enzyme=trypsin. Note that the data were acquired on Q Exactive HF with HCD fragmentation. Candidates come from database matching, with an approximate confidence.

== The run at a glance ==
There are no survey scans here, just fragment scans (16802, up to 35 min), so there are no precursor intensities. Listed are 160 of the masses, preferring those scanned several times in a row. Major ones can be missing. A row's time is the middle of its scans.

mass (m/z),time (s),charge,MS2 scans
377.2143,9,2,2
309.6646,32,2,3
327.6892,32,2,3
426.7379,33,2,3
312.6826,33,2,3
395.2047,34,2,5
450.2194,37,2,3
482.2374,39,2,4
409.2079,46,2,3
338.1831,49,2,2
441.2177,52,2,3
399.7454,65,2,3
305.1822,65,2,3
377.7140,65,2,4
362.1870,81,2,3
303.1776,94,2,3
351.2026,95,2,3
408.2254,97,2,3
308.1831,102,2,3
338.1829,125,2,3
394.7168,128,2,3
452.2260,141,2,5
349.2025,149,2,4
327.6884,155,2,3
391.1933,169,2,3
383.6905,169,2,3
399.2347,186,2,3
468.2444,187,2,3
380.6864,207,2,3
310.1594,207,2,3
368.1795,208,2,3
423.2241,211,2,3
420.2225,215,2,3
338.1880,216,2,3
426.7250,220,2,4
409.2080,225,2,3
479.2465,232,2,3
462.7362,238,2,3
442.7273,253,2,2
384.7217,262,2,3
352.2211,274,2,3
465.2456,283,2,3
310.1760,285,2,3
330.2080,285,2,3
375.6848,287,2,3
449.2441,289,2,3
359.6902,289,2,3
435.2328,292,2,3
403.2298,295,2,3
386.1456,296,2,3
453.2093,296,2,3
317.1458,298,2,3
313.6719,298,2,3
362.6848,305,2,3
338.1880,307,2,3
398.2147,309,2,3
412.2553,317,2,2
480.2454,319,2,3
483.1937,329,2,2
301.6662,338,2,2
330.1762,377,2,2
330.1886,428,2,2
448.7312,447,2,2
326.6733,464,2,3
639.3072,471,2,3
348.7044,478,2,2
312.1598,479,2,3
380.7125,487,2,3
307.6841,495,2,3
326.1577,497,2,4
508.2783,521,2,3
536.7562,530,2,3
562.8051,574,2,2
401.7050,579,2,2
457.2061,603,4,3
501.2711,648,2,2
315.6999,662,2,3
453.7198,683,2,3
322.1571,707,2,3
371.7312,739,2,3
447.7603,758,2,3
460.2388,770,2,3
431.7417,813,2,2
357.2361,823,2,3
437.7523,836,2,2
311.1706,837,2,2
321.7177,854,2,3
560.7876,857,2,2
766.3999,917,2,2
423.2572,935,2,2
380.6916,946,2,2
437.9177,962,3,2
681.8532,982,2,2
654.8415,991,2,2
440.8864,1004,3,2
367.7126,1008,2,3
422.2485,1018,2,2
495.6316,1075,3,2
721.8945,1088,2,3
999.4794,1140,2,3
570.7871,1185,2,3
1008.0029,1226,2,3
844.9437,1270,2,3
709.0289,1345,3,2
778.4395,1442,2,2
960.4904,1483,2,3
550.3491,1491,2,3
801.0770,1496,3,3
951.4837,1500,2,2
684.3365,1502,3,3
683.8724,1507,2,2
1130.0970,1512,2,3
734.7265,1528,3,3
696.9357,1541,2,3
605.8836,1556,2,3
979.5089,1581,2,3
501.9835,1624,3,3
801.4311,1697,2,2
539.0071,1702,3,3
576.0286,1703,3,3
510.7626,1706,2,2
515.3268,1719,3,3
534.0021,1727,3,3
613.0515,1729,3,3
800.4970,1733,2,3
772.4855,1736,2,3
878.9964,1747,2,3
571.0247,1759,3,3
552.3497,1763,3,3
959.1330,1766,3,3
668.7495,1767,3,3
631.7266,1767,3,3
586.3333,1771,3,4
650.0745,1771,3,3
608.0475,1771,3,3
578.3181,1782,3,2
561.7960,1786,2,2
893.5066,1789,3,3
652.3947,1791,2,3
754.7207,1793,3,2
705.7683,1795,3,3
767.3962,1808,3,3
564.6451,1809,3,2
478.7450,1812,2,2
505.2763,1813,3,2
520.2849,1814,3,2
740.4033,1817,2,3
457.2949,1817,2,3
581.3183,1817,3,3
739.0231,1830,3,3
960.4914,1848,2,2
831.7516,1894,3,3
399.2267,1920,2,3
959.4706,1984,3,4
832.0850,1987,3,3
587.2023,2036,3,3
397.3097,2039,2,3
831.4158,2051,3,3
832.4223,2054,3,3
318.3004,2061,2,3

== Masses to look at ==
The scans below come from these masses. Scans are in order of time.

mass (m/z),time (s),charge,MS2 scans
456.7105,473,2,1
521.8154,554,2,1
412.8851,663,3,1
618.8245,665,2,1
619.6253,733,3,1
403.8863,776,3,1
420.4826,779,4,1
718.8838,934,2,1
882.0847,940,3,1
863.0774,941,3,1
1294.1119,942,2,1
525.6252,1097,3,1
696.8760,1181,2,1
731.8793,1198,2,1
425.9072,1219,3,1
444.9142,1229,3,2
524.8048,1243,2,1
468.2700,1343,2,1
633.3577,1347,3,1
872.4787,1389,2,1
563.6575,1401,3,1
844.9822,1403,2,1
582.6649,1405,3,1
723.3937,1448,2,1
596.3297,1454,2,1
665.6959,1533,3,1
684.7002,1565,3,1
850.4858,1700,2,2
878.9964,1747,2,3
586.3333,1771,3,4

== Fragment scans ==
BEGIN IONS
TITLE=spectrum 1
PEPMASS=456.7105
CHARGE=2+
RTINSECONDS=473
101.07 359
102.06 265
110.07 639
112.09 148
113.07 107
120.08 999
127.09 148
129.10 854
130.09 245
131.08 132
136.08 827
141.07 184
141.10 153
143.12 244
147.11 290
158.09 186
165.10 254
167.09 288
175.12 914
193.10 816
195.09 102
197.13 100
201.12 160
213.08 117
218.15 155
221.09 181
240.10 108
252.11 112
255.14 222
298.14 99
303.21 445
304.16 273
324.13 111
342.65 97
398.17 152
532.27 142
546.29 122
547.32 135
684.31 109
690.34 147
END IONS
Annotated peaks: nothing assigned
What it could be: not identified

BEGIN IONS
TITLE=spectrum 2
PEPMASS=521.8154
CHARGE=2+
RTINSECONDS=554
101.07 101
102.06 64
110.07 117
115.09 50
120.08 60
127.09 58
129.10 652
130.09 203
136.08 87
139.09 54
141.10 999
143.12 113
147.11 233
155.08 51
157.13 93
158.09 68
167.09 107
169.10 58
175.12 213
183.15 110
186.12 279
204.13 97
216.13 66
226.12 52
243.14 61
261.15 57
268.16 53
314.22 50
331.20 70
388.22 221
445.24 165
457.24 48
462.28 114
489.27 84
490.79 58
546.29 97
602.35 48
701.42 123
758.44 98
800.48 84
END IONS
Annotated peaks: {"y1": 147.11, "y4": 388.22, "y5": 445.24, "y1-18": 129.10, "y1-17": 130.09, "y2-18": 216.13}
What it could be:
- KVLVASGPGSK (0.85)

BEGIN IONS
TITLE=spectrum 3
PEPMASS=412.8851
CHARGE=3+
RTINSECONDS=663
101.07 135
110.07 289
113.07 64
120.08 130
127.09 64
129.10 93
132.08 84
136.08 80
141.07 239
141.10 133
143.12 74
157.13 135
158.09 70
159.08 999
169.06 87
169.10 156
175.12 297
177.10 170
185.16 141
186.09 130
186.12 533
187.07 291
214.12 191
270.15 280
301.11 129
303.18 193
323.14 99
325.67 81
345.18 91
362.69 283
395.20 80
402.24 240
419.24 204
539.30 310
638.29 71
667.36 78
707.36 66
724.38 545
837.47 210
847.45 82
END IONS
Annotated peaks: {"y1": 175.12, "y2": 303.18, "y3": 402.24, "y4": 539.30, "y4^2": 270.15, "y5": 667.36, "y6": 724.38, "y6^2": 362.69, "y7": 837.47, "y7^2": 419.24, "b2": 187.07, "b3": 301.11, "y1-17": 158.09, "y5-17^2": 325.67, "y6-17": 707.36, "b2-18": 169.06, "a2": 159.08, "int(AN)": 186.09, "int(NV-28)": 186.12, "int(NV)": 214.12, "int(GQH)": 323.14, "immonium Q": 101.07, "immonium H": 110.07}
What it could be:
- DANVIGQHVQR (0.99)

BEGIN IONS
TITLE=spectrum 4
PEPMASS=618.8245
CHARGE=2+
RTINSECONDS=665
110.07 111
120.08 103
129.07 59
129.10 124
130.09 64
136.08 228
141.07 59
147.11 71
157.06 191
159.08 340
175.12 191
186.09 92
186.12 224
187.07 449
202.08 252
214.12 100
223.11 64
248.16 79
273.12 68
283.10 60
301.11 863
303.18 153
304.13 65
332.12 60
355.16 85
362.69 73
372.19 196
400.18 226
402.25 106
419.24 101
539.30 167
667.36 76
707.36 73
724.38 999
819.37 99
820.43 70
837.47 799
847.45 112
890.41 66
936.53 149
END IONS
The same neutral mass as scan 3, at another charge and at about the same time. Recurring here: that scan's y2, y3, y4, y5, y6, y6^2, y7 and y7^2.
Annotated peaks: {"y1": 175.12, "y2": 303.18, "y3": 402.25, "y4": 539.30, "y5": 667.36, "y6": 724.38, "y6^2": 362.69, "y7": 837.47, "y7^2": 419.24, "y8": 936.53, "b2": 187.07, "b3": 301.11, "b4": 400.18, "y6-17": 707.36, "b3-18": 283.10, "a2": 159.08, "a3": 273.12, "a4": 372.19, "int(AN)": 186.09, "int(NV-28)": 186.12, "int(NV)": 214.12, "immonium H": 110.07}
What it could be:
- DANVIGQHVQR (0.99)

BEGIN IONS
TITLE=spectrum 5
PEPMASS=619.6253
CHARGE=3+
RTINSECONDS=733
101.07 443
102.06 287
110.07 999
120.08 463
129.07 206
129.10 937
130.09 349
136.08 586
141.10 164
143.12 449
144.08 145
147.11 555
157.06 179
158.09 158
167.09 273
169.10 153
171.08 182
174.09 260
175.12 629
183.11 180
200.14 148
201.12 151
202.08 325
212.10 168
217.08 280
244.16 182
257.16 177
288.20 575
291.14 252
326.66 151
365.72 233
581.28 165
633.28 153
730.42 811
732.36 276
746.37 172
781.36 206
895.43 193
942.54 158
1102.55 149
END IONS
Annotated peaks: {"y1": 175.12, "y2": 288.20, "y5": 633.28, "y6": 746.37, "b5": 581.28, "b5^2": 291.14, "b6^2": 326.66, "b7": 781.36, "y1-17": 158.09, "immonium Q": 101.07, "immonium E": 102.06, "immonium H": 110.07}
What it could be:
- ARHTDAEQTTLDDDLR (0.90)

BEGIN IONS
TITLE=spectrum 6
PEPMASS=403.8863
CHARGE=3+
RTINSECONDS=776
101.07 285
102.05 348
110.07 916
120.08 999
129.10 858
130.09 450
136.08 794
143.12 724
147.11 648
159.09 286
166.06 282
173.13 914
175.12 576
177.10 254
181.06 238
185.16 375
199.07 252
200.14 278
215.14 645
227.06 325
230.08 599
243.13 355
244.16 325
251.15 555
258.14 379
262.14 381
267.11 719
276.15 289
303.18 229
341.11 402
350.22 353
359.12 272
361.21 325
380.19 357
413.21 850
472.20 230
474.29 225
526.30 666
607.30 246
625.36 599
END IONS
Annotated peaks: {"y1": 147.11, "y2": 276.15, "y3": 413.21, "y4": 526.30, "y5": 625.36, "b2": 243.13, "b4": 472.20, "y1-18": 129.10, "y1-17": 130.09, "y2-18": 258.14, "a2": 215.14, "int(EDN-18)": 341.11, "int(VIH)": 350.22, "int(EDN)": 359.12, "int(IHE)": 380.19, "immonium E": 102.05, "immonium H": 110.07}
What it could be:
- IEDNIVIHEK (0.99)

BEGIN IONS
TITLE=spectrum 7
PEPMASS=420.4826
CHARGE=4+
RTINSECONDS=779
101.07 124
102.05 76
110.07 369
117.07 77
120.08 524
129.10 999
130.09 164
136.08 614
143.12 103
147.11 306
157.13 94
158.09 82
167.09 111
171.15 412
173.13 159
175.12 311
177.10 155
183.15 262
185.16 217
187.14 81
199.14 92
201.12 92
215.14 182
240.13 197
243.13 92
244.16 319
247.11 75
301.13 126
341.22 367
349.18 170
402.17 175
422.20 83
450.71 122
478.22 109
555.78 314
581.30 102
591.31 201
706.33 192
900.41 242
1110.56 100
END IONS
Annotated peaks: {"y1": 175.12, "y3": 349.18, "y4": 478.22, "y5": 591.31, "y6": 706.33, "y7^2": 422.20, "y8": 900.41, "y8^2": 450.71, "y10": 1110.56, "y10^2": 555.78, "b2": 199.14, "y1-17": 158.09, "a2": 171.15, "immonium E": 102.05, "immonium H": 110.07}
What it could be:
- VVLEKPIGHDLESSR (0.99)

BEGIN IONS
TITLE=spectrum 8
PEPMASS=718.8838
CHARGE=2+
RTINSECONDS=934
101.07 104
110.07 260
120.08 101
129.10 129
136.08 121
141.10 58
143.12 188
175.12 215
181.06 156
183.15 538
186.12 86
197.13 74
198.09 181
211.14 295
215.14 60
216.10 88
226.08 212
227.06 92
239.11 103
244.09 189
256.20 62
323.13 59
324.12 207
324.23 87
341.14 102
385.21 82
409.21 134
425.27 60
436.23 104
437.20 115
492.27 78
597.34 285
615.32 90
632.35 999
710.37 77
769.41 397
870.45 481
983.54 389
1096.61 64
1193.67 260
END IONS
Annotated peaks: {"y1": 175.12, "y3": 436.23, "y5": 632.35, "y6": 769.41, "y6^2": 385.21, "y7": 870.45, "y8": 983.54, "y8^2": 492.27, "y9": 1096.61, "y10": 1193.67, "y10^2": 597.34, "b2": 244.09, "b3": 341.14, "y5-17": 615.32, "b2-18": 226.08, "b2-17": 227.06, "b3-18": 323.13, "b3-17": 324.12, "b4-17": 437.20, "a1": 101.07, "a2": 216.10, "precursor-17^2": 710.37, "int(PI-28)": 183.15, "int(PV)": 197.13, "int(PI)": 211.14, "int(LT)": 215.14, "int(TH)": 239.11, "int(PIL)": 324.23, "int(PILT)": 425.27, "immonium H": 110.07, "immonium F": 120.08}
What it could be:
- QDPILTHPVFNR (0.99)

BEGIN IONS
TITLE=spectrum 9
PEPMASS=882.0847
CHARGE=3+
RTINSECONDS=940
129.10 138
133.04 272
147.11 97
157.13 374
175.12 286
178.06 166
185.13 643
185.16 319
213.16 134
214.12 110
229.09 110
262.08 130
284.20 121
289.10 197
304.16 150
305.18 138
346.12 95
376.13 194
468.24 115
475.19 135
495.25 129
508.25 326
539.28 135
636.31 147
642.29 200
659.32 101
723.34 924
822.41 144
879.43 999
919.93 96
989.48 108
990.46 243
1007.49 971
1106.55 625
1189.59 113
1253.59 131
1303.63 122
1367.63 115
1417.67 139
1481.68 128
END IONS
Annotated peaks: {"y1": 147.11, "y3": 305.18, "y4": 468.24, "y5": 539.28, "y17^2": 919.93, "b2": 213.16, "y1-18": 129.10, "a2": 185.16, "immonium C(cam)": 133.04}
What it could be:
- VIC(cam)QGFTGSQGTFH(cam)SEQAIAYGTK (0.30)

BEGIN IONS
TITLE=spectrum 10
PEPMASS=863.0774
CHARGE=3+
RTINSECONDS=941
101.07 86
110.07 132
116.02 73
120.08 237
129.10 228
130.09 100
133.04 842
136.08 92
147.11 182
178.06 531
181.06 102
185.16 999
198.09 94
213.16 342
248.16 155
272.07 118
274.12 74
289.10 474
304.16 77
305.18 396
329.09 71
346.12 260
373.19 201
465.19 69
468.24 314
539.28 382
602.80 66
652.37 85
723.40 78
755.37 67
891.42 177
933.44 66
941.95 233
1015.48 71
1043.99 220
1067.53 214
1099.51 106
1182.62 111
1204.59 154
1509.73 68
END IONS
Annotated peaks: {"y1": 147.11, "y2": 248.16, "y3": 305.18, "y4": 468.24, "y5": 539.28, "y6": 652.37, "y7": 723.40, "y10": 1067.53, "y11": 1204.59, "y11^2": 602.80, "y14": 1509.73, "y14^2": 755.37, "y17^2": 891.42, "y18^2": 941.95, "y19^2": 1015.48, "y20^2": 1043.99, "b2": 213.16, "b3": 373.19, "y1-18": 129.10, "y1-17": 130.09, "y18-17^2": 933.44, "y21-17^2": 1099.51, "a2": 185.16, "int(IC(cam))": 274.12, "int(C(cam)Q)": 289.10, "int(C(cam)QG)": 346.12, "immonium Q": 101.07, "immonium H": 110.07, "immonium F": 120.08, "immonium C(cam)": 133.04, "immonium Y": 136.08}
What it could be:
- VIC(cam)QGFTGSQGTFHSEQAIAYGTK (0.99)

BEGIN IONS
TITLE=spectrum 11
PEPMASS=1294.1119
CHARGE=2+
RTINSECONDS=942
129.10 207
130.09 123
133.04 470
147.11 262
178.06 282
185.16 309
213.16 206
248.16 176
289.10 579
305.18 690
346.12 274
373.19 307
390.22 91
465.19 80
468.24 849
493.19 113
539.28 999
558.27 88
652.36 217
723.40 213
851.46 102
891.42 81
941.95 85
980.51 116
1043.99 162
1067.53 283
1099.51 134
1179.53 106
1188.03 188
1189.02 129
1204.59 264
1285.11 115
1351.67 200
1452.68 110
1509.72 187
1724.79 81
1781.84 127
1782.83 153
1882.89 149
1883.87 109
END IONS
The same neutral mass as scan 10, at another charge and at about the same time. The peaks in common include scan 10's y6, y7, y10, y11, y14, y17^2, y18^2 and y20^2.
Annotated peaks: {"y1": 147.11, "y2": 248.16, "y3": 305.18, "y4": 468.24, "y5": 539.28, "y6": 652.36, "y7": 723.40, "y8": 851.46, "y9": 980.51, "y10": 1067.53, "y11": 1204.59, "y12": 1351.67, "y14": 1509.72, "y17": 1781.84, "y17^2": 891.42, "y18": 1882.89, "y18^2": 941.95, "y20^2": 1043.99, "y22^2": 1188.03, "b2": 213.16, "b3": 373.19, "b5": 558.27, "y1-18": 129.10, "y1-17": 130.09, "y21-17^2": 1099.51, "y22-17^2": 1179.53, "a2": 185.16, "precursor-18^2": 1285.11, "int(C(cam)Q)": 289.10, "int(C(cam)QG)": 346.12, "int(C(cam)QGF)": 493.19, "immonium C(cam)": 133.04, "y17 iso1": 1782.83}
What it could be:
- VIC(cam)QGFTGSQGTFHSEQAIAYGTK (0.99)

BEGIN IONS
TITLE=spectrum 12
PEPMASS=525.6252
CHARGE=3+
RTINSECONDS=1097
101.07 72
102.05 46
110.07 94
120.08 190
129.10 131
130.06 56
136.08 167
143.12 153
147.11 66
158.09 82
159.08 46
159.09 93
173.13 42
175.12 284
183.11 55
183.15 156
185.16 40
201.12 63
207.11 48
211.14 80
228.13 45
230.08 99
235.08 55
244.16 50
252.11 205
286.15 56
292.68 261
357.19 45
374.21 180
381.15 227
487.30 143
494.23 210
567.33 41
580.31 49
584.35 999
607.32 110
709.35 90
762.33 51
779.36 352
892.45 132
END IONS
Annotated peaks: {"y1": 175.12, "y3": 374.21, "y4": 487.30, "y5": 584.35, "y5^2": 292.68, "b2": 252.11, "b3": 381.15, "b4": 494.23, "b5": 607.32, "b7": 779.36, "b8": 892.45, "y1-17": 158.09, "y3-17": 357.19, "y5-17": 567.33, "b2-17": 235.08, "b7-17": 762.33, "int(PL-28)": 183.15, "int(PL)": 211.14, "immonium Q": 101.07, "immonium E": 102.05, "immonium H": 110.07}
What it could be:
- NHEIIGDIVPLAQR (0.99)

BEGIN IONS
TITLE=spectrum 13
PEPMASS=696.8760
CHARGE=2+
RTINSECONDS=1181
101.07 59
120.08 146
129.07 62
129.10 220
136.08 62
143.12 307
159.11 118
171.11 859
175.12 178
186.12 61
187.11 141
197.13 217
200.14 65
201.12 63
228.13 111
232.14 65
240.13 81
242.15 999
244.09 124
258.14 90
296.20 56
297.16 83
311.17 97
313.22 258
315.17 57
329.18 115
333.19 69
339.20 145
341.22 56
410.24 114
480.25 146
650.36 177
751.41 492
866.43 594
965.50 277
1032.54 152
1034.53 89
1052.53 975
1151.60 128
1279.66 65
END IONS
Annotated peaks: {"y1": 175.12, "y2": 232.14, "y3": 333.19, "y4": 480.25, "y6": 650.36, "y7": 751.41, "y8": 866.43, "y9": 965.50, "y10": 1052.53, "y11": 1151.60, "y13": 1279.66, "b2": 171.11, "b3": 242.15, "b4": 341.22, "b5-18": 410.24, "a2": 143.12, "a4": 313.22, "int(GA-28)": 101.07, "int(GA)": 129.07, "int(VS-28)": 159.11, "int(VS)": 187.11, "int(GAV)": 228.13, "int(AVS-18)": 240.13, "int(AVS)": 258.14, "int(GAVS)": 315.17, "immonium F": 120.08}
What it could be:
- LGAVSVDTGIFTGR (0.99)

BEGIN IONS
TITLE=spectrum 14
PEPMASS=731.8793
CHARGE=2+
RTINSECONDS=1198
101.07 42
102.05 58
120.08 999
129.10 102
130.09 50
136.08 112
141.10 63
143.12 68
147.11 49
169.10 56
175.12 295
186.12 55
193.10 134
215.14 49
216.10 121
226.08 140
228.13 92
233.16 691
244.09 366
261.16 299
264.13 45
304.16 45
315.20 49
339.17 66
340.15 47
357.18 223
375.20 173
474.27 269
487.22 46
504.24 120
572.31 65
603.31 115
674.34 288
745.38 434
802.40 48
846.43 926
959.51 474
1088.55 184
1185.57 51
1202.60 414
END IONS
Annotated peaks: {"y1": 175.12, "y2": 304.16, "y4": 474.27, "y5": 603.31, "y6": 674.34, "y7": 745.38, "y8": 846.43, "y9": 959.51, "y10": 1088.55, "y11": 1202.60, "b2": 261.16, "b3": 375.20, "b4": 504.24, "y11-17": 1185.57, "b4-17": 487.22, "a2": 233.16, "int(LT)": 215.14, "int(NE-28)": 216.10, "int(NE-18)": 226.08, "int(LN)": 228.13, "int(NE)": 244.09, "int(LNE-18)": 339.17, "int(LNE)": 357.18, "immonium E": 102.05, "immonium F": 120.08}
What it could be:
- FLNELTAAEGLER (0.99)

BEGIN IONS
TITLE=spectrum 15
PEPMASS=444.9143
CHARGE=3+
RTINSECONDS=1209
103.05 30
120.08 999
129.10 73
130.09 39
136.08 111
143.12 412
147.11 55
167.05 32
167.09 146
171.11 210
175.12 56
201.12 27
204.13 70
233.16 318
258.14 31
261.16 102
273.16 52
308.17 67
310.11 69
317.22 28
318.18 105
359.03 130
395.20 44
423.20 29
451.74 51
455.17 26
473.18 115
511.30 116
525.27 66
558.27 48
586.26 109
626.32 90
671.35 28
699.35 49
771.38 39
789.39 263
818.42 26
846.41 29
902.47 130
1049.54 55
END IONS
Annotated peaks: {"y1": 147.11, "y2": 204.13, "y3": 317.22, "y4": 511.30, "y5": 626.32, "y6": 789.39, "y6^2": 395.20, "y7": 902.47, "y7^2": 451.74, "y8": 1049.54, "y8^2": 525.27, "b2": 171.11, "y1-18": 129.10, "y1-17": 130.09, "y6-18": 771.38, "a2": 143.12, "int(LF-28)": 233.16, "int(LF)": 261.16, "int(H(cam)L)": 308.17, "int(DH(cam))": 310.11, "int(GLF)": 318.18, "int(DH(cam)L)": 423.20, "int(YDH(cam))": 473.18, "int(LYDH(cam))": 586.26, "immonium F": 120.08, "immonium Y": 136.08}
What it could be:
- IGLFLYDH(cam)LGK (0.90)

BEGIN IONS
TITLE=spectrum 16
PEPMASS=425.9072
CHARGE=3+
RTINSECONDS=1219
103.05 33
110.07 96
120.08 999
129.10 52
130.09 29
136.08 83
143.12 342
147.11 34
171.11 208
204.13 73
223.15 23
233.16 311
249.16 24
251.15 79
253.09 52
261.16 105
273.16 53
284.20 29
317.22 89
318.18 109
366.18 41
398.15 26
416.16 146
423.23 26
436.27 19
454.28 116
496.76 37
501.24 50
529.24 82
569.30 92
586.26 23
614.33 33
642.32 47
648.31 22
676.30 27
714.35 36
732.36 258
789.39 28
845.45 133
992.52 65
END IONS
Against scan 15, the neutral mass is about 57.02 Da lighter. The peaks in common include scan 15's b2, y1, y2 and y3. Moved by the same mass: scan 15's y4 to 454.28, y5 to 569.30, y6 to 732.36, y7 to 845.45, y8 to 992.52.
Annotated peaks: {"y1": 147.11, "y2": 204.13, "y3": 317.22, "y4": 454.28, "y5": 569.30, "y6": 732.36, "y7": 845.45, "y8": 992.52, "y8^2": 496.76, "b2": 171.11, "b3": 284.20, "y1-18": 129.10, "y1-17": 130.09, "y4-18": 436.27, "y6-18": 714.35, "a2": 143.12, "int(HL-28)": 223.15, "int(LF-28)": 233.16, "int(HL)": 251.15, "int(DH)": 253.09, "int(LF)": 261.16, "int(GLF)": 318.18, "int(DHL)": 366.18, "int(YDH)": 416.16, "int(LYDH)": 529.24, "immonium H": 110.07, "immonium F": 120.08, "immonium Y": 136.08}
What it could be:
- IGLFLYDHLGK (0.99)

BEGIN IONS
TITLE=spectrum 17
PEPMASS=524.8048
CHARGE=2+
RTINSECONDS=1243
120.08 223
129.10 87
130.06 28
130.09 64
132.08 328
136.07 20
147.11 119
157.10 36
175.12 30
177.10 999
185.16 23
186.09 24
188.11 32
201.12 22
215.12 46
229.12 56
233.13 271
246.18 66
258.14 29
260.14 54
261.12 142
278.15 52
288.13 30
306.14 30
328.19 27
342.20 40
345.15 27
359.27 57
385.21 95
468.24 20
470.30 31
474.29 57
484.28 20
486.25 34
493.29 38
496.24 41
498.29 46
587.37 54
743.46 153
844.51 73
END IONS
Annotated peaks: {"y1": 147.11, "y2": 246.18, "y3": 359.27, "y4": 474.29, "y5": 587.37, "y7": 743.46, "y8": 844.51, "b2": 306.14, "y1-18": 129.10, "y1-17": 130.09, "b2-18": 288.13, "b3-18": 345.15, "a1": 177.10, "a2": 278.15, "int(GV)": 157.10, "int(ID-28)": 201.12, "int(ID)": 229.12, "int(TGV)": 258.14, "int(VID)": 328.19, "int(IDL)": 342.20, "int(GVID)": 385.21, "immonium F": 120.08}
What it could be:
- (cam)-FTGVIDLVK (0.85)

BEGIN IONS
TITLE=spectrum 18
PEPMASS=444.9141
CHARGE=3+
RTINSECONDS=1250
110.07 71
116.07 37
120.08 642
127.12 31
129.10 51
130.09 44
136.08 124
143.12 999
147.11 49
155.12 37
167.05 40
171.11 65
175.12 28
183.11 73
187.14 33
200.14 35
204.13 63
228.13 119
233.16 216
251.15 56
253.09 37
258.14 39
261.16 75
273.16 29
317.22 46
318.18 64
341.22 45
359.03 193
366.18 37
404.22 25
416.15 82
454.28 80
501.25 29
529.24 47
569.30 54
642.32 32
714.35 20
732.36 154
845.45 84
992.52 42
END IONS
The same precursor as scan 15. A modification may sit on another residue here, which would move the fragments between the two sites. Shared peaks include that scan's y1, y2 and y3.
Annotated peaks: {"y1": 147.11, "y2": 204.13, "y3": 317.22, "y4": 454.28, "y5": 569.30, "y6": 732.36, "y7": 845.45, "y8": 992.52, "b1": 171.11, "b2": 228.13, "b3": 341.22, "y1-18": 129.10, "y1-17": 130.09, "y6-18": 714.35, "a1": 143.12, "a2": 200.14, "int(LF-28)": 233.16, "int(HL)": 251.15, "int(DH)": 253.09, "int(LF)": 261.16, "int(GLF)": 318.18, "int(DHL)": 366.18, "int(YDH)": 416.15, "int(LYDH)": 529.24, "immonium H": 110.07, "immonium F": 120.08, "immonium Y": 136.08}
What it could be:
- (cam)-IGLFLYDHLGK (0.85)

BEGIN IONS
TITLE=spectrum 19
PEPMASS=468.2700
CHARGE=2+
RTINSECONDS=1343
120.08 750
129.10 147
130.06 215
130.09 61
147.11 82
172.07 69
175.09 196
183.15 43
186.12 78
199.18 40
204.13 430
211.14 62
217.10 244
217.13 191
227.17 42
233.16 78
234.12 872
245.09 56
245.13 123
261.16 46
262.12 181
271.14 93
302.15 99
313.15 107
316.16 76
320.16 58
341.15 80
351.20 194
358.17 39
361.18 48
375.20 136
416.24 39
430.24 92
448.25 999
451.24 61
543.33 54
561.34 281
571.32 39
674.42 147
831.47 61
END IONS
Annotated peaks: {"y1": 147.11, "y2": 204.13, "y3": 351.20, "y4": 448.25, "y5": 561.34, "y6": 674.42, "b2": 262.12, "b3": 375.20, "y1-18": 129.10, "y1-17": 130.09, "y2-18": 186.12, "y4-18": 430.24, "b2-17": 245.09, "b3-17": 358.17, "a2": 234.12, "int(LP-28)": 183.15, "int(LL-28)": 199.18, "int(LP)": 211.14, "int(PF-28)": 217.13, "int(LL)": 227.17, "int(FL-28)": 233.16, "int(PF)": 245.13, "int(FL)": 261.16, "int(PFG)": 302.15, "immonium F": 120.08}
What it could be:
- NFLLPFGK (0.99)

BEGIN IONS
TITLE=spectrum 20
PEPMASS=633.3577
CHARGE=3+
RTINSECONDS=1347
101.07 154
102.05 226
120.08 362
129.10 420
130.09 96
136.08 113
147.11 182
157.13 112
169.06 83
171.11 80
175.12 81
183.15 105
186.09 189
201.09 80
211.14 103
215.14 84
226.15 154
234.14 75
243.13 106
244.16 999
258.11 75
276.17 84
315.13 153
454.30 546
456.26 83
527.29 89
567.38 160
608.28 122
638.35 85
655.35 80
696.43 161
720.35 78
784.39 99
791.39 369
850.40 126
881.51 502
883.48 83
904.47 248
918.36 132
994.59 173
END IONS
Annotated peaks: {"y1": 147.11, "y2": 244.16, "y4": 454.30, "y5": 567.38, "y6": 696.43, "y8": 881.51, "y9": 994.59, "b2": 276.17, "b6": 720.35, "b7": 791.39, "b8": 904.47, "y1-18": 129.10, "y1-17": 130.09, "y2-18": 226.15, "int(LG)": 171.11, "int(LP-28)": 183.15, "int(GQ)": 186.09, "int(EA)": 201.09, "int(LP)": 211.14, "int(EL-28)": 215.14, "int(EL)": 243.13, "int(QE)": 258.11, "int(GQE)": 315.13, "immonium Q": 101.07, "immonium E": 102.05, "immonium F": 120.08}
What it could be:
- FKESVEAILGQELPLPK (0.99)

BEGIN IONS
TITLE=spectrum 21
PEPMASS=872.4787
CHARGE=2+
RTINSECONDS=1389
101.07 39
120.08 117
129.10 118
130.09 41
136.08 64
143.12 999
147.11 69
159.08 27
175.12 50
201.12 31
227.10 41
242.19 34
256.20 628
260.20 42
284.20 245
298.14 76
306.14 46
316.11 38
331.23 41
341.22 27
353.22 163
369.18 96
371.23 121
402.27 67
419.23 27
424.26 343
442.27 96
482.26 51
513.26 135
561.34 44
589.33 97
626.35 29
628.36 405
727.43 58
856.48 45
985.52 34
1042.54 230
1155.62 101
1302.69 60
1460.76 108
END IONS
Annotated peaks: {"y1": 147.11, "y2": 260.20, "y3": 331.23, "y4": 402.27, "y6": 628.36, "y7": 727.43, "y8": 856.48, "y9": 985.52, "y10": 1042.54, "y11": 1155.62, "y12": 1302.69, "y14": 1460.76, "b2": 284.20, "b3": 371.23, "b5": 589.33, "y1-18": 129.10, "y1-17": 130.09, "y2-18": 242.19, "y10-17^2": 513.26, "b3-18": 353.22, "b4-18": 424.26, "a1": 143.12, "a2": 256.20, "a5": 561.34, "int(SA)": 159.08, "int(LS)": 201.12, "int(PE)": 227.10, "int(PEA)": 298.14, "int(SAF)": 306.14, "int(GEE)": 316.11, "int(PEAA)": 369.18, "int(LSAF)": 419.23, "int(PEAAL)": 482.26, "immonium F": 120.08}
What it could be:
- (cam)-ILSAFIGEEVPEAALK (0.70)

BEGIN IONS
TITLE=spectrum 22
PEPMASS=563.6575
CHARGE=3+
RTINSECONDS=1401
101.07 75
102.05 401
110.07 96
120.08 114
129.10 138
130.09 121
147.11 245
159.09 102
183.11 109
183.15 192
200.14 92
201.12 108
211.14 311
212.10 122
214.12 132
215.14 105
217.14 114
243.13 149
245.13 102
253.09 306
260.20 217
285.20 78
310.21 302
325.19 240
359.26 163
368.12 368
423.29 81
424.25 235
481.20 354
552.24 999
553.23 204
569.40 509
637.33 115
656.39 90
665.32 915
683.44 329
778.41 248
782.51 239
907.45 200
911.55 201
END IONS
Annotated peaks: {"y1": 147.11, "y2": 260.20, "y3": 359.26, "y5": 569.40, "y5^2": 285.20, "y6": 683.44, "y7": 782.51, "y8": 911.55, "b2": 253.09, "b3": 368.12, "b4": 481.20, "b5": 552.24, "b6": 665.32, "b7": 778.41, "b8": 907.45, "y1-18": 129.10, "y1-17": 130.09, "a6": 637.33, "int(PL-28)": 183.15, "int(PL)": 211.14, "int(NP)": 212.10, "int(VN)": 214.12, "int(LE-28)": 215.14, "int(LE)": 243.13, "int(PLV)": 310.21, "int(NPL)": 325.19, "int(PLVI)": 423.29, "int(VNPL)": 424.25, "immonium E": 102.05, "immonium H": 110.07}
What it could be:
- DHDLALLEVNPLVIK (0.99)

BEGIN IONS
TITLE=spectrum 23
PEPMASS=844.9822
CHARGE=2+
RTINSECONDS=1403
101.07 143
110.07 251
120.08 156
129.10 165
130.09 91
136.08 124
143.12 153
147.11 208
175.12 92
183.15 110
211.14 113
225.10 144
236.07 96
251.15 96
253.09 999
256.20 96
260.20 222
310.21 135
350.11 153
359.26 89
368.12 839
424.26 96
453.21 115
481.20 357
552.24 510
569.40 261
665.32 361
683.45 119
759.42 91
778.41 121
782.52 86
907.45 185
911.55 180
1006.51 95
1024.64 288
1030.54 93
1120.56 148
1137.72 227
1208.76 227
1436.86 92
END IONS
Same neutral mass as scan 22, at another charge and at about the same time. Shared peaks include that scan's b8, y1, y2, y3, y5, y6, y7 and y8.
Annotated peaks: {"y1": 147.11, "y2": 260.20, "y3": 359.26, "y5": 569.40, "y6": 683.45, "y7": 782.52, "y8": 911.55, "y9": 1024.64, "y10": 1137.72, "y11": 1208.76, "y13": 1436.86, "b2": 253.09, "b3": 368.12, "b4": 481.20, "b5": 552.24, "b6": 665.32, "b7": 778.41, "b8": 907.45, "b9": 1006.51, "b10": 1120.56, "y1-18": 129.10, "y1-17": 130.09, "b3-18": 350.11, "a2": 225.10, "a4": 453.21, "int(PL-28)": 183.15, "int(PL)": 211.14, "int(PLV)": 310.21, "int(VNPL)": 424.26, "immonium H": 110.07}
What it could be:
- DHDLALLEVNPLVIK (0.99)

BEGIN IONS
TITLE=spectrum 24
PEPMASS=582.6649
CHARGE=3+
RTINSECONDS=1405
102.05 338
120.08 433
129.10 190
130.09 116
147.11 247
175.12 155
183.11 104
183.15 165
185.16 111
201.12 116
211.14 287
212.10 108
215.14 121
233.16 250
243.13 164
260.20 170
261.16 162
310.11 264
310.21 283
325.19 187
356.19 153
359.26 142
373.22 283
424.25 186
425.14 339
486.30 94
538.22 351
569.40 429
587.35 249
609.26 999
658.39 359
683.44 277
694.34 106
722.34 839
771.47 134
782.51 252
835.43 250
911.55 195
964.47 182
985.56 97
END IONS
Annotated peaks: {"y1": 147.11, "y2": 260.20, "y3": 359.26, "y5": 569.40, "y6": 683.44, "y7": 782.51, "y8": 911.55, "b2": 310.11, "b3": 425.14, "b4": 538.22, "b5": 609.26, "b6": 722.34, "b7": 835.43, "b8": 964.47, "y1-18": 129.10, "y1-17": 130.09, "int(PL-28)": 183.15, "int(PL)": 211.14, "int(NP)": 212.10, "int(LE-28)": 215.14, "int(LE)": 243.13, "int(PLV)": 310.21, "int(NPL)": 325.19, "int(VNPL)": 424.25, "immonium E": 102.05}
What it could be:
- DH(cam)DLALLEVNPLVIK (0.35)
- (cam)-DHDLALLEVNPLVIK (0.35)
The fragments leave the site open.

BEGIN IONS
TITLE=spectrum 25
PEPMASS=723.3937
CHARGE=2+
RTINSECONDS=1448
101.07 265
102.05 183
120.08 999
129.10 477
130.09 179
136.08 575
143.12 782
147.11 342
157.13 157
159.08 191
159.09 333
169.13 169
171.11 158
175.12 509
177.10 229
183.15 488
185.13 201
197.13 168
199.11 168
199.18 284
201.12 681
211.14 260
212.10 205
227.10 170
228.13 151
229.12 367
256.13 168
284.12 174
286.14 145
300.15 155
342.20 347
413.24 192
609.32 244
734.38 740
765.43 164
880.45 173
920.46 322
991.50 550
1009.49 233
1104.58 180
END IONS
Annotated peaks: {"y1": 175.12, "y6": 734.38, "y7": 920.46, "y8": 991.50, "y9": 1104.58, "b2": 229.12, "b3": 342.20, "a2": 201.12, "int(DIIA)": 413.24, "immonium E": 102.05, "immonium Y": 136.08, "immonium W": 159.09}
What it could be:
- LDIIAWPGYIER (0.90)

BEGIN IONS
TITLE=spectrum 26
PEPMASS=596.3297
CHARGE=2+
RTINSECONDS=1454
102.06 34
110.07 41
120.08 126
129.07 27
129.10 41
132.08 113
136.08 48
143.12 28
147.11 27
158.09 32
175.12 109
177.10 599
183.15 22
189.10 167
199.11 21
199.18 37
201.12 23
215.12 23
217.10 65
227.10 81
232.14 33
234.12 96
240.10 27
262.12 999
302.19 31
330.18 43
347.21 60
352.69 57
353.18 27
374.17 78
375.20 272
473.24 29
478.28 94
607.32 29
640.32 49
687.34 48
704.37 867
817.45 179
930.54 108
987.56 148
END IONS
Annotated peaks: {"y1": 175.12, "y2": 232.14, "y4": 478.28, "y5": 607.32, "y6": 704.37, "y6^2": 352.69, "y7": 817.45, "y8": 930.54, "y9": 987.56, "b2": 262.12, "b3": 375.20, "y1-17": 158.09, "y2-17": 215.12, "y6-17": 687.34, "a1": 177.10, "a2": 234.12, "a3": 347.21, "int(PE-28)": 199.11, "int(PE)": 227.10, "int(PEF)": 374.17, "int(PEFV)": 473.24, "immonium E": 102.06, "immonium F": 120.08}
What it could be:
- (cam)-FGLIPEFVGR (0.85)

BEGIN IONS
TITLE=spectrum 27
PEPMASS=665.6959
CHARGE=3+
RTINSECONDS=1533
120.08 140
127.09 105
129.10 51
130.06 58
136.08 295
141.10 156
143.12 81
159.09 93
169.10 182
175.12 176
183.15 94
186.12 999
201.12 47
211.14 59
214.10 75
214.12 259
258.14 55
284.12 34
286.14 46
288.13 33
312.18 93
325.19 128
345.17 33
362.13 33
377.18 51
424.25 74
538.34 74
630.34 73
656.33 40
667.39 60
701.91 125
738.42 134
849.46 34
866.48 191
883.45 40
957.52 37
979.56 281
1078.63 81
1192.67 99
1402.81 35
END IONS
Annotated peaks: {"y1": 175.12, "y2": 312.18, "y4": 538.34, "y5": 667.39, "y6": 738.42, "y7": 866.48, "y8": 979.56, "y9": 1078.63, "y10": 1192.67, "y12": 1402.81, "y12^2": 701.91, "b2": 214.12, "b3": 377.18, "y7-17": 849.46, "a2": 186.12, "int(PL-28)": 183.15, "int(PL)": 211.14, "int(PLN)": 325.19, "int(PLNV)": 424.25, "immonium Y": 136.08}
What it could be:
- NVYTDPLNVLQAELLHR (0.90)

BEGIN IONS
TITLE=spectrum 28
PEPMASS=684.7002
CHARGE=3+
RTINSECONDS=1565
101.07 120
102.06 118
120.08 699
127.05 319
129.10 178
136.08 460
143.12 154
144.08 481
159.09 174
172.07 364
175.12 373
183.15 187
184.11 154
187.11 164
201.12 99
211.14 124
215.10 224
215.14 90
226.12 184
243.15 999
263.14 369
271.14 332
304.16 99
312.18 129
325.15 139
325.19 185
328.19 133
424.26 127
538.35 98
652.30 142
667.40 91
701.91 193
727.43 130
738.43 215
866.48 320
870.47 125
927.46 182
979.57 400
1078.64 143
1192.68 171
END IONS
Compared with scan 27, the neutral mass is about 57.01 Da heavier. Recurring here: that scan's y2, y4, y6, y7, y8, y9, y10 and y12^2.
Annotated peaks: {"y1": 175.12, "y2": 312.18, "y4": 538.35, "y6": 738.43, "y7": 866.48, "y8": 979.57, "y9": 1078.64, "y10": 1192.68, "y12^2": 701.91, "b1": 172.07, "b2": 271.14, "a1": 144.08, "a2": 243.15, "int(PL-28)": 183.15, "int(PL)": 211.14, "int(VY)": 263.14, "int(PLN)": 325.19, "int(PLNV)": 424.26, "immonium Q": 101.07, "immonium E": 102.06, "immonium Y": 136.08}
What it could be:
- (cam)-NVYTDPLNVLQAELLHR (0.90)

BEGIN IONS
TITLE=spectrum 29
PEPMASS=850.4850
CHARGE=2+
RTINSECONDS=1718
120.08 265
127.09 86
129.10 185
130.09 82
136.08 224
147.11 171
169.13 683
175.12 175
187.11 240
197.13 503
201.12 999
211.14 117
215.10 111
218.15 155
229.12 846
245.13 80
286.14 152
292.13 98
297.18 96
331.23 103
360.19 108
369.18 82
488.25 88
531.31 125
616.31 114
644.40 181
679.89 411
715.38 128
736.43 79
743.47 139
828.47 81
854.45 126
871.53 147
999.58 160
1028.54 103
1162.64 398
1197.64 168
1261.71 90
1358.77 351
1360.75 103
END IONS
Annotated peaks: {"y1": 147.11, "y2": 218.15, "y3": 331.23, "y5": 531.31, "y6": 644.40, "y7": 743.47, "y8": 871.53, "y9": 999.58, "y10": 1162.64, "y11": 1261.71, "y12": 1358.77, "y12^2": 679.89, "y13^2": 736.43, "b2": 229.12, "y1-18": 129.10, "y1-17": 130.09, "a2": 201.12, "int(PV-28)": 169.13, "int(PV)": 197.13, "int(LP)": 211.14, "int(YQ)": 292.13, "int(PVY)": 360.19, "int(PVYQ)": 488.25, "int(PVYQQ)": 616.31, "int(PVYQQV)": 715.38, "immonium Y": 136.08}
What it could be:
- DILPVYQQVLAELAK (0.99)

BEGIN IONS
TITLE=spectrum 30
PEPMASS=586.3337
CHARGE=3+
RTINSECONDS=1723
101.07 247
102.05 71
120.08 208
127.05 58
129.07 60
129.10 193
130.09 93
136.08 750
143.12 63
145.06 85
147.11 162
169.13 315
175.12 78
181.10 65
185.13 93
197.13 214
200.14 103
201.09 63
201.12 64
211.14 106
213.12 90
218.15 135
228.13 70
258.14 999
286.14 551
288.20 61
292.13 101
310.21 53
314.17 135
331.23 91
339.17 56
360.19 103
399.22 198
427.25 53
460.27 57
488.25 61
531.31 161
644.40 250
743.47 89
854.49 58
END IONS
Against scan 29, the neutral mass is about 57.02 Da heavier. Recurring here: that scan's y1, y2, y3, y5, y6 and y7. Shifted by that mass: that scan's b2 to 286.14.
Annotated peaks: {"y1": 147.11, "y2": 218.15, "y3": 331.23, "y4": 460.27, "y5": 531.31, "y6": 644.40, "y7": 743.47, "b2": 286.14, "b3": 399.22, "y1-18": 129.10, "y1-17": 130.09, "y2-18": 200.14, "y2-17": 201.12, "y8-17": 854.49, "a1": 145.06, "a2": 258.14, "int(PV-28)": 169.13, "int(LA)": 185.13, "int(PV)": 197.13, "int(AE)": 201.09, "int(LP)": 211.14, "int(QV)": 228.13, "int(YQ)": 292.13, "int(LPV)": 310.21, "int(LAE)": 314.17, "int(PVY)": 360.19, "int(LAEL)": 427.25, "int(PVYQ)": 488.25, "immonium Q": 101.07, "immonium E": 102.05, "immonium Y": 136.08}
What it could be:
- (cam)-DILPVYQQVLAELAK (0.70)

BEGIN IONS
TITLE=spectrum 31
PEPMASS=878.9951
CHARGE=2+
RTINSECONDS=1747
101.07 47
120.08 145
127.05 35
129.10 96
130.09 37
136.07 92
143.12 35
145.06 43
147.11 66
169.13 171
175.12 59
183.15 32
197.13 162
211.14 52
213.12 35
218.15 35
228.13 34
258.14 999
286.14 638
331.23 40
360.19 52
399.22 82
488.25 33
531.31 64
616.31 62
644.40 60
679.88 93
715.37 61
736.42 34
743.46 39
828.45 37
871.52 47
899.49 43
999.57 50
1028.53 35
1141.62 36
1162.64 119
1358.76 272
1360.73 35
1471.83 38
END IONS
Against scan 29, the neutral mass is about 57.02 Da heavier. Shared peaks include scan 29's y6, y7, y8, y9, y10, y12, y12^2 and y13^2. Moved by the same mass: that scan's b2 to 286.14.
Annotated peaks: {"y1": 147.11, "y2": 218.15, "y3": 331.23, "y5": 531.31, "y6": 644.40, "y7": 743.46, "y8": 871.52, "y9": 999.57, "y10": 1162.64, "y12": 1358.76, "y12^2": 679.88, "y13": 1471.83, "y13^2": 736.42, "b2": 286.14, "b3": 399.22, "y1-18": 129.10, "y1-17": 130.09, "a1": 145.06, "a2": 258.14, "int(PV-28)": 169.13, "int(LP-28)": 183.15, "int(PV)": 197.13, "int(LP)": 211.14, "int(QV)": 228.13, "int(PVY)": 360.19, "int(PVYQ)": 488.25, "int(PVYQQ)": 616.31, "int(PVYQQV)": 715.37, "immonium Q": 101.07, "immonium Y": 136.07}
What it could be:
- (cam)-DILPVYQQVLAELAK (0.65)
- D(cam)ILPVYQQVLAELAK (0.05)
The fragments leave the site open.

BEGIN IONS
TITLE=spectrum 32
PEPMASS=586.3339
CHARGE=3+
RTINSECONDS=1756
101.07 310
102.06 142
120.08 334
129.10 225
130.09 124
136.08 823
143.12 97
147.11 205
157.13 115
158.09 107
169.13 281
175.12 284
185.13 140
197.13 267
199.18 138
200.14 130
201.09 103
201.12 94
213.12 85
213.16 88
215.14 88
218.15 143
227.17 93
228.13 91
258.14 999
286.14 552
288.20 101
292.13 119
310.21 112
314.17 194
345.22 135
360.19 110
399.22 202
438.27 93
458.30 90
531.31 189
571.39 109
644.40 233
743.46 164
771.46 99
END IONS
Relative to scan 29, this peptide measures about 57.02 Da heavier. Shared peaks include scan 29's y1, y2, y5, y6 and y7. Moved by the same mass: scan 29's b2 to 286.14.
Annotated peaks: {"y1": 147.11, "y2": 218.15, "y5": 531.31, "y6": 644.40, "y7": 743.46, "b2": 286.14, "b3": 399.22, "y1-18": 129.10, "y1-17": 130.09, "y2-18": 200.14, "y2-17": 201.12, "a2": 258.14, "int(LA-28)": 157.13, "int(PV-28)": 169.13, "int(LA)": 185.13, "int(PV)": 197.13, "int(IL-28)": 199.18, "int(AE)": 201.09, "int(VL)": 213.16, "int(IL)": 227.17, "int(QV)": 228.13, "int(YQ)": 292.13, "int(LPV)": 310.21, "int(LAE)": 314.17, "int(PVY)": 360.19, "immonium Q": 101.07, "immonium E": 102.06, "immonium Y": 136.08}
What it could be:
- (cam)-DILPVYQQVLAELAK (0.70)

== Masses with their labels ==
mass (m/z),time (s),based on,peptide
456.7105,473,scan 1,not assigned
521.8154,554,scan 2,KVLVASGPGSK
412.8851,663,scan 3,DANVIGQHVQR
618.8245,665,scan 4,DANVIGQHVQR
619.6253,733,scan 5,ARHTDAEQTTLDDDLR
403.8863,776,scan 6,IEDNIVIHEK
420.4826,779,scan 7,VVLEKPIGHDLESSR
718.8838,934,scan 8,QDPILTHPVFNR
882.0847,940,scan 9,VIC(cam)QGFTGSQGTFH(cam)SEQAIAYGTK (only a guess)
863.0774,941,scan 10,VIC(cam)QGFTGSQGTFHSEQAIAYGTK
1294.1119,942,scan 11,VIC(cam)QGFTGSQGTFHSEQAIAYGTK
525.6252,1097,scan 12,NHEIIGDIVPLAQR
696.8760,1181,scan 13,LGAVSVDTGIFTGR
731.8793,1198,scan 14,FLNELTAAEGLER
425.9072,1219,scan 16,IGLFLYDHLGK
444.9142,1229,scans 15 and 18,IGLFLYDH(cam)LGK
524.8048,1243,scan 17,(cam)-FTGVIDLVK
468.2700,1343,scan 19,NFLLPFGK
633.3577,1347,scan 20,FKESVEAILGQELPLPK
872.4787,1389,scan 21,(cam)-ILSAFIGEEVPEAALK (uncertain)
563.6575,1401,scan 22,DHDLALLEVNPLVIK
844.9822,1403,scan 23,DHDLALLEVNPLVIK
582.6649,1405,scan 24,DH(cam)DLALLEVNPLVIK (only a guess)
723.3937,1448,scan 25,LDIIAWPGYIER
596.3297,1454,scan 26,(cam)-FGLIPEFVGR
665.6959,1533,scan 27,NVYTDPLNVLQAELLHR
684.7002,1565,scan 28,(cam)-NVYTDPLNVLQAELLHR
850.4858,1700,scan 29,DILPVYQQVLAELAK
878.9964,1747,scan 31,(cam)-DILPVYQQVLAELAK (uncertain)
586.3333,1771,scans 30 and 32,(cam)-DILPVYQQVLAELAK (uncertain)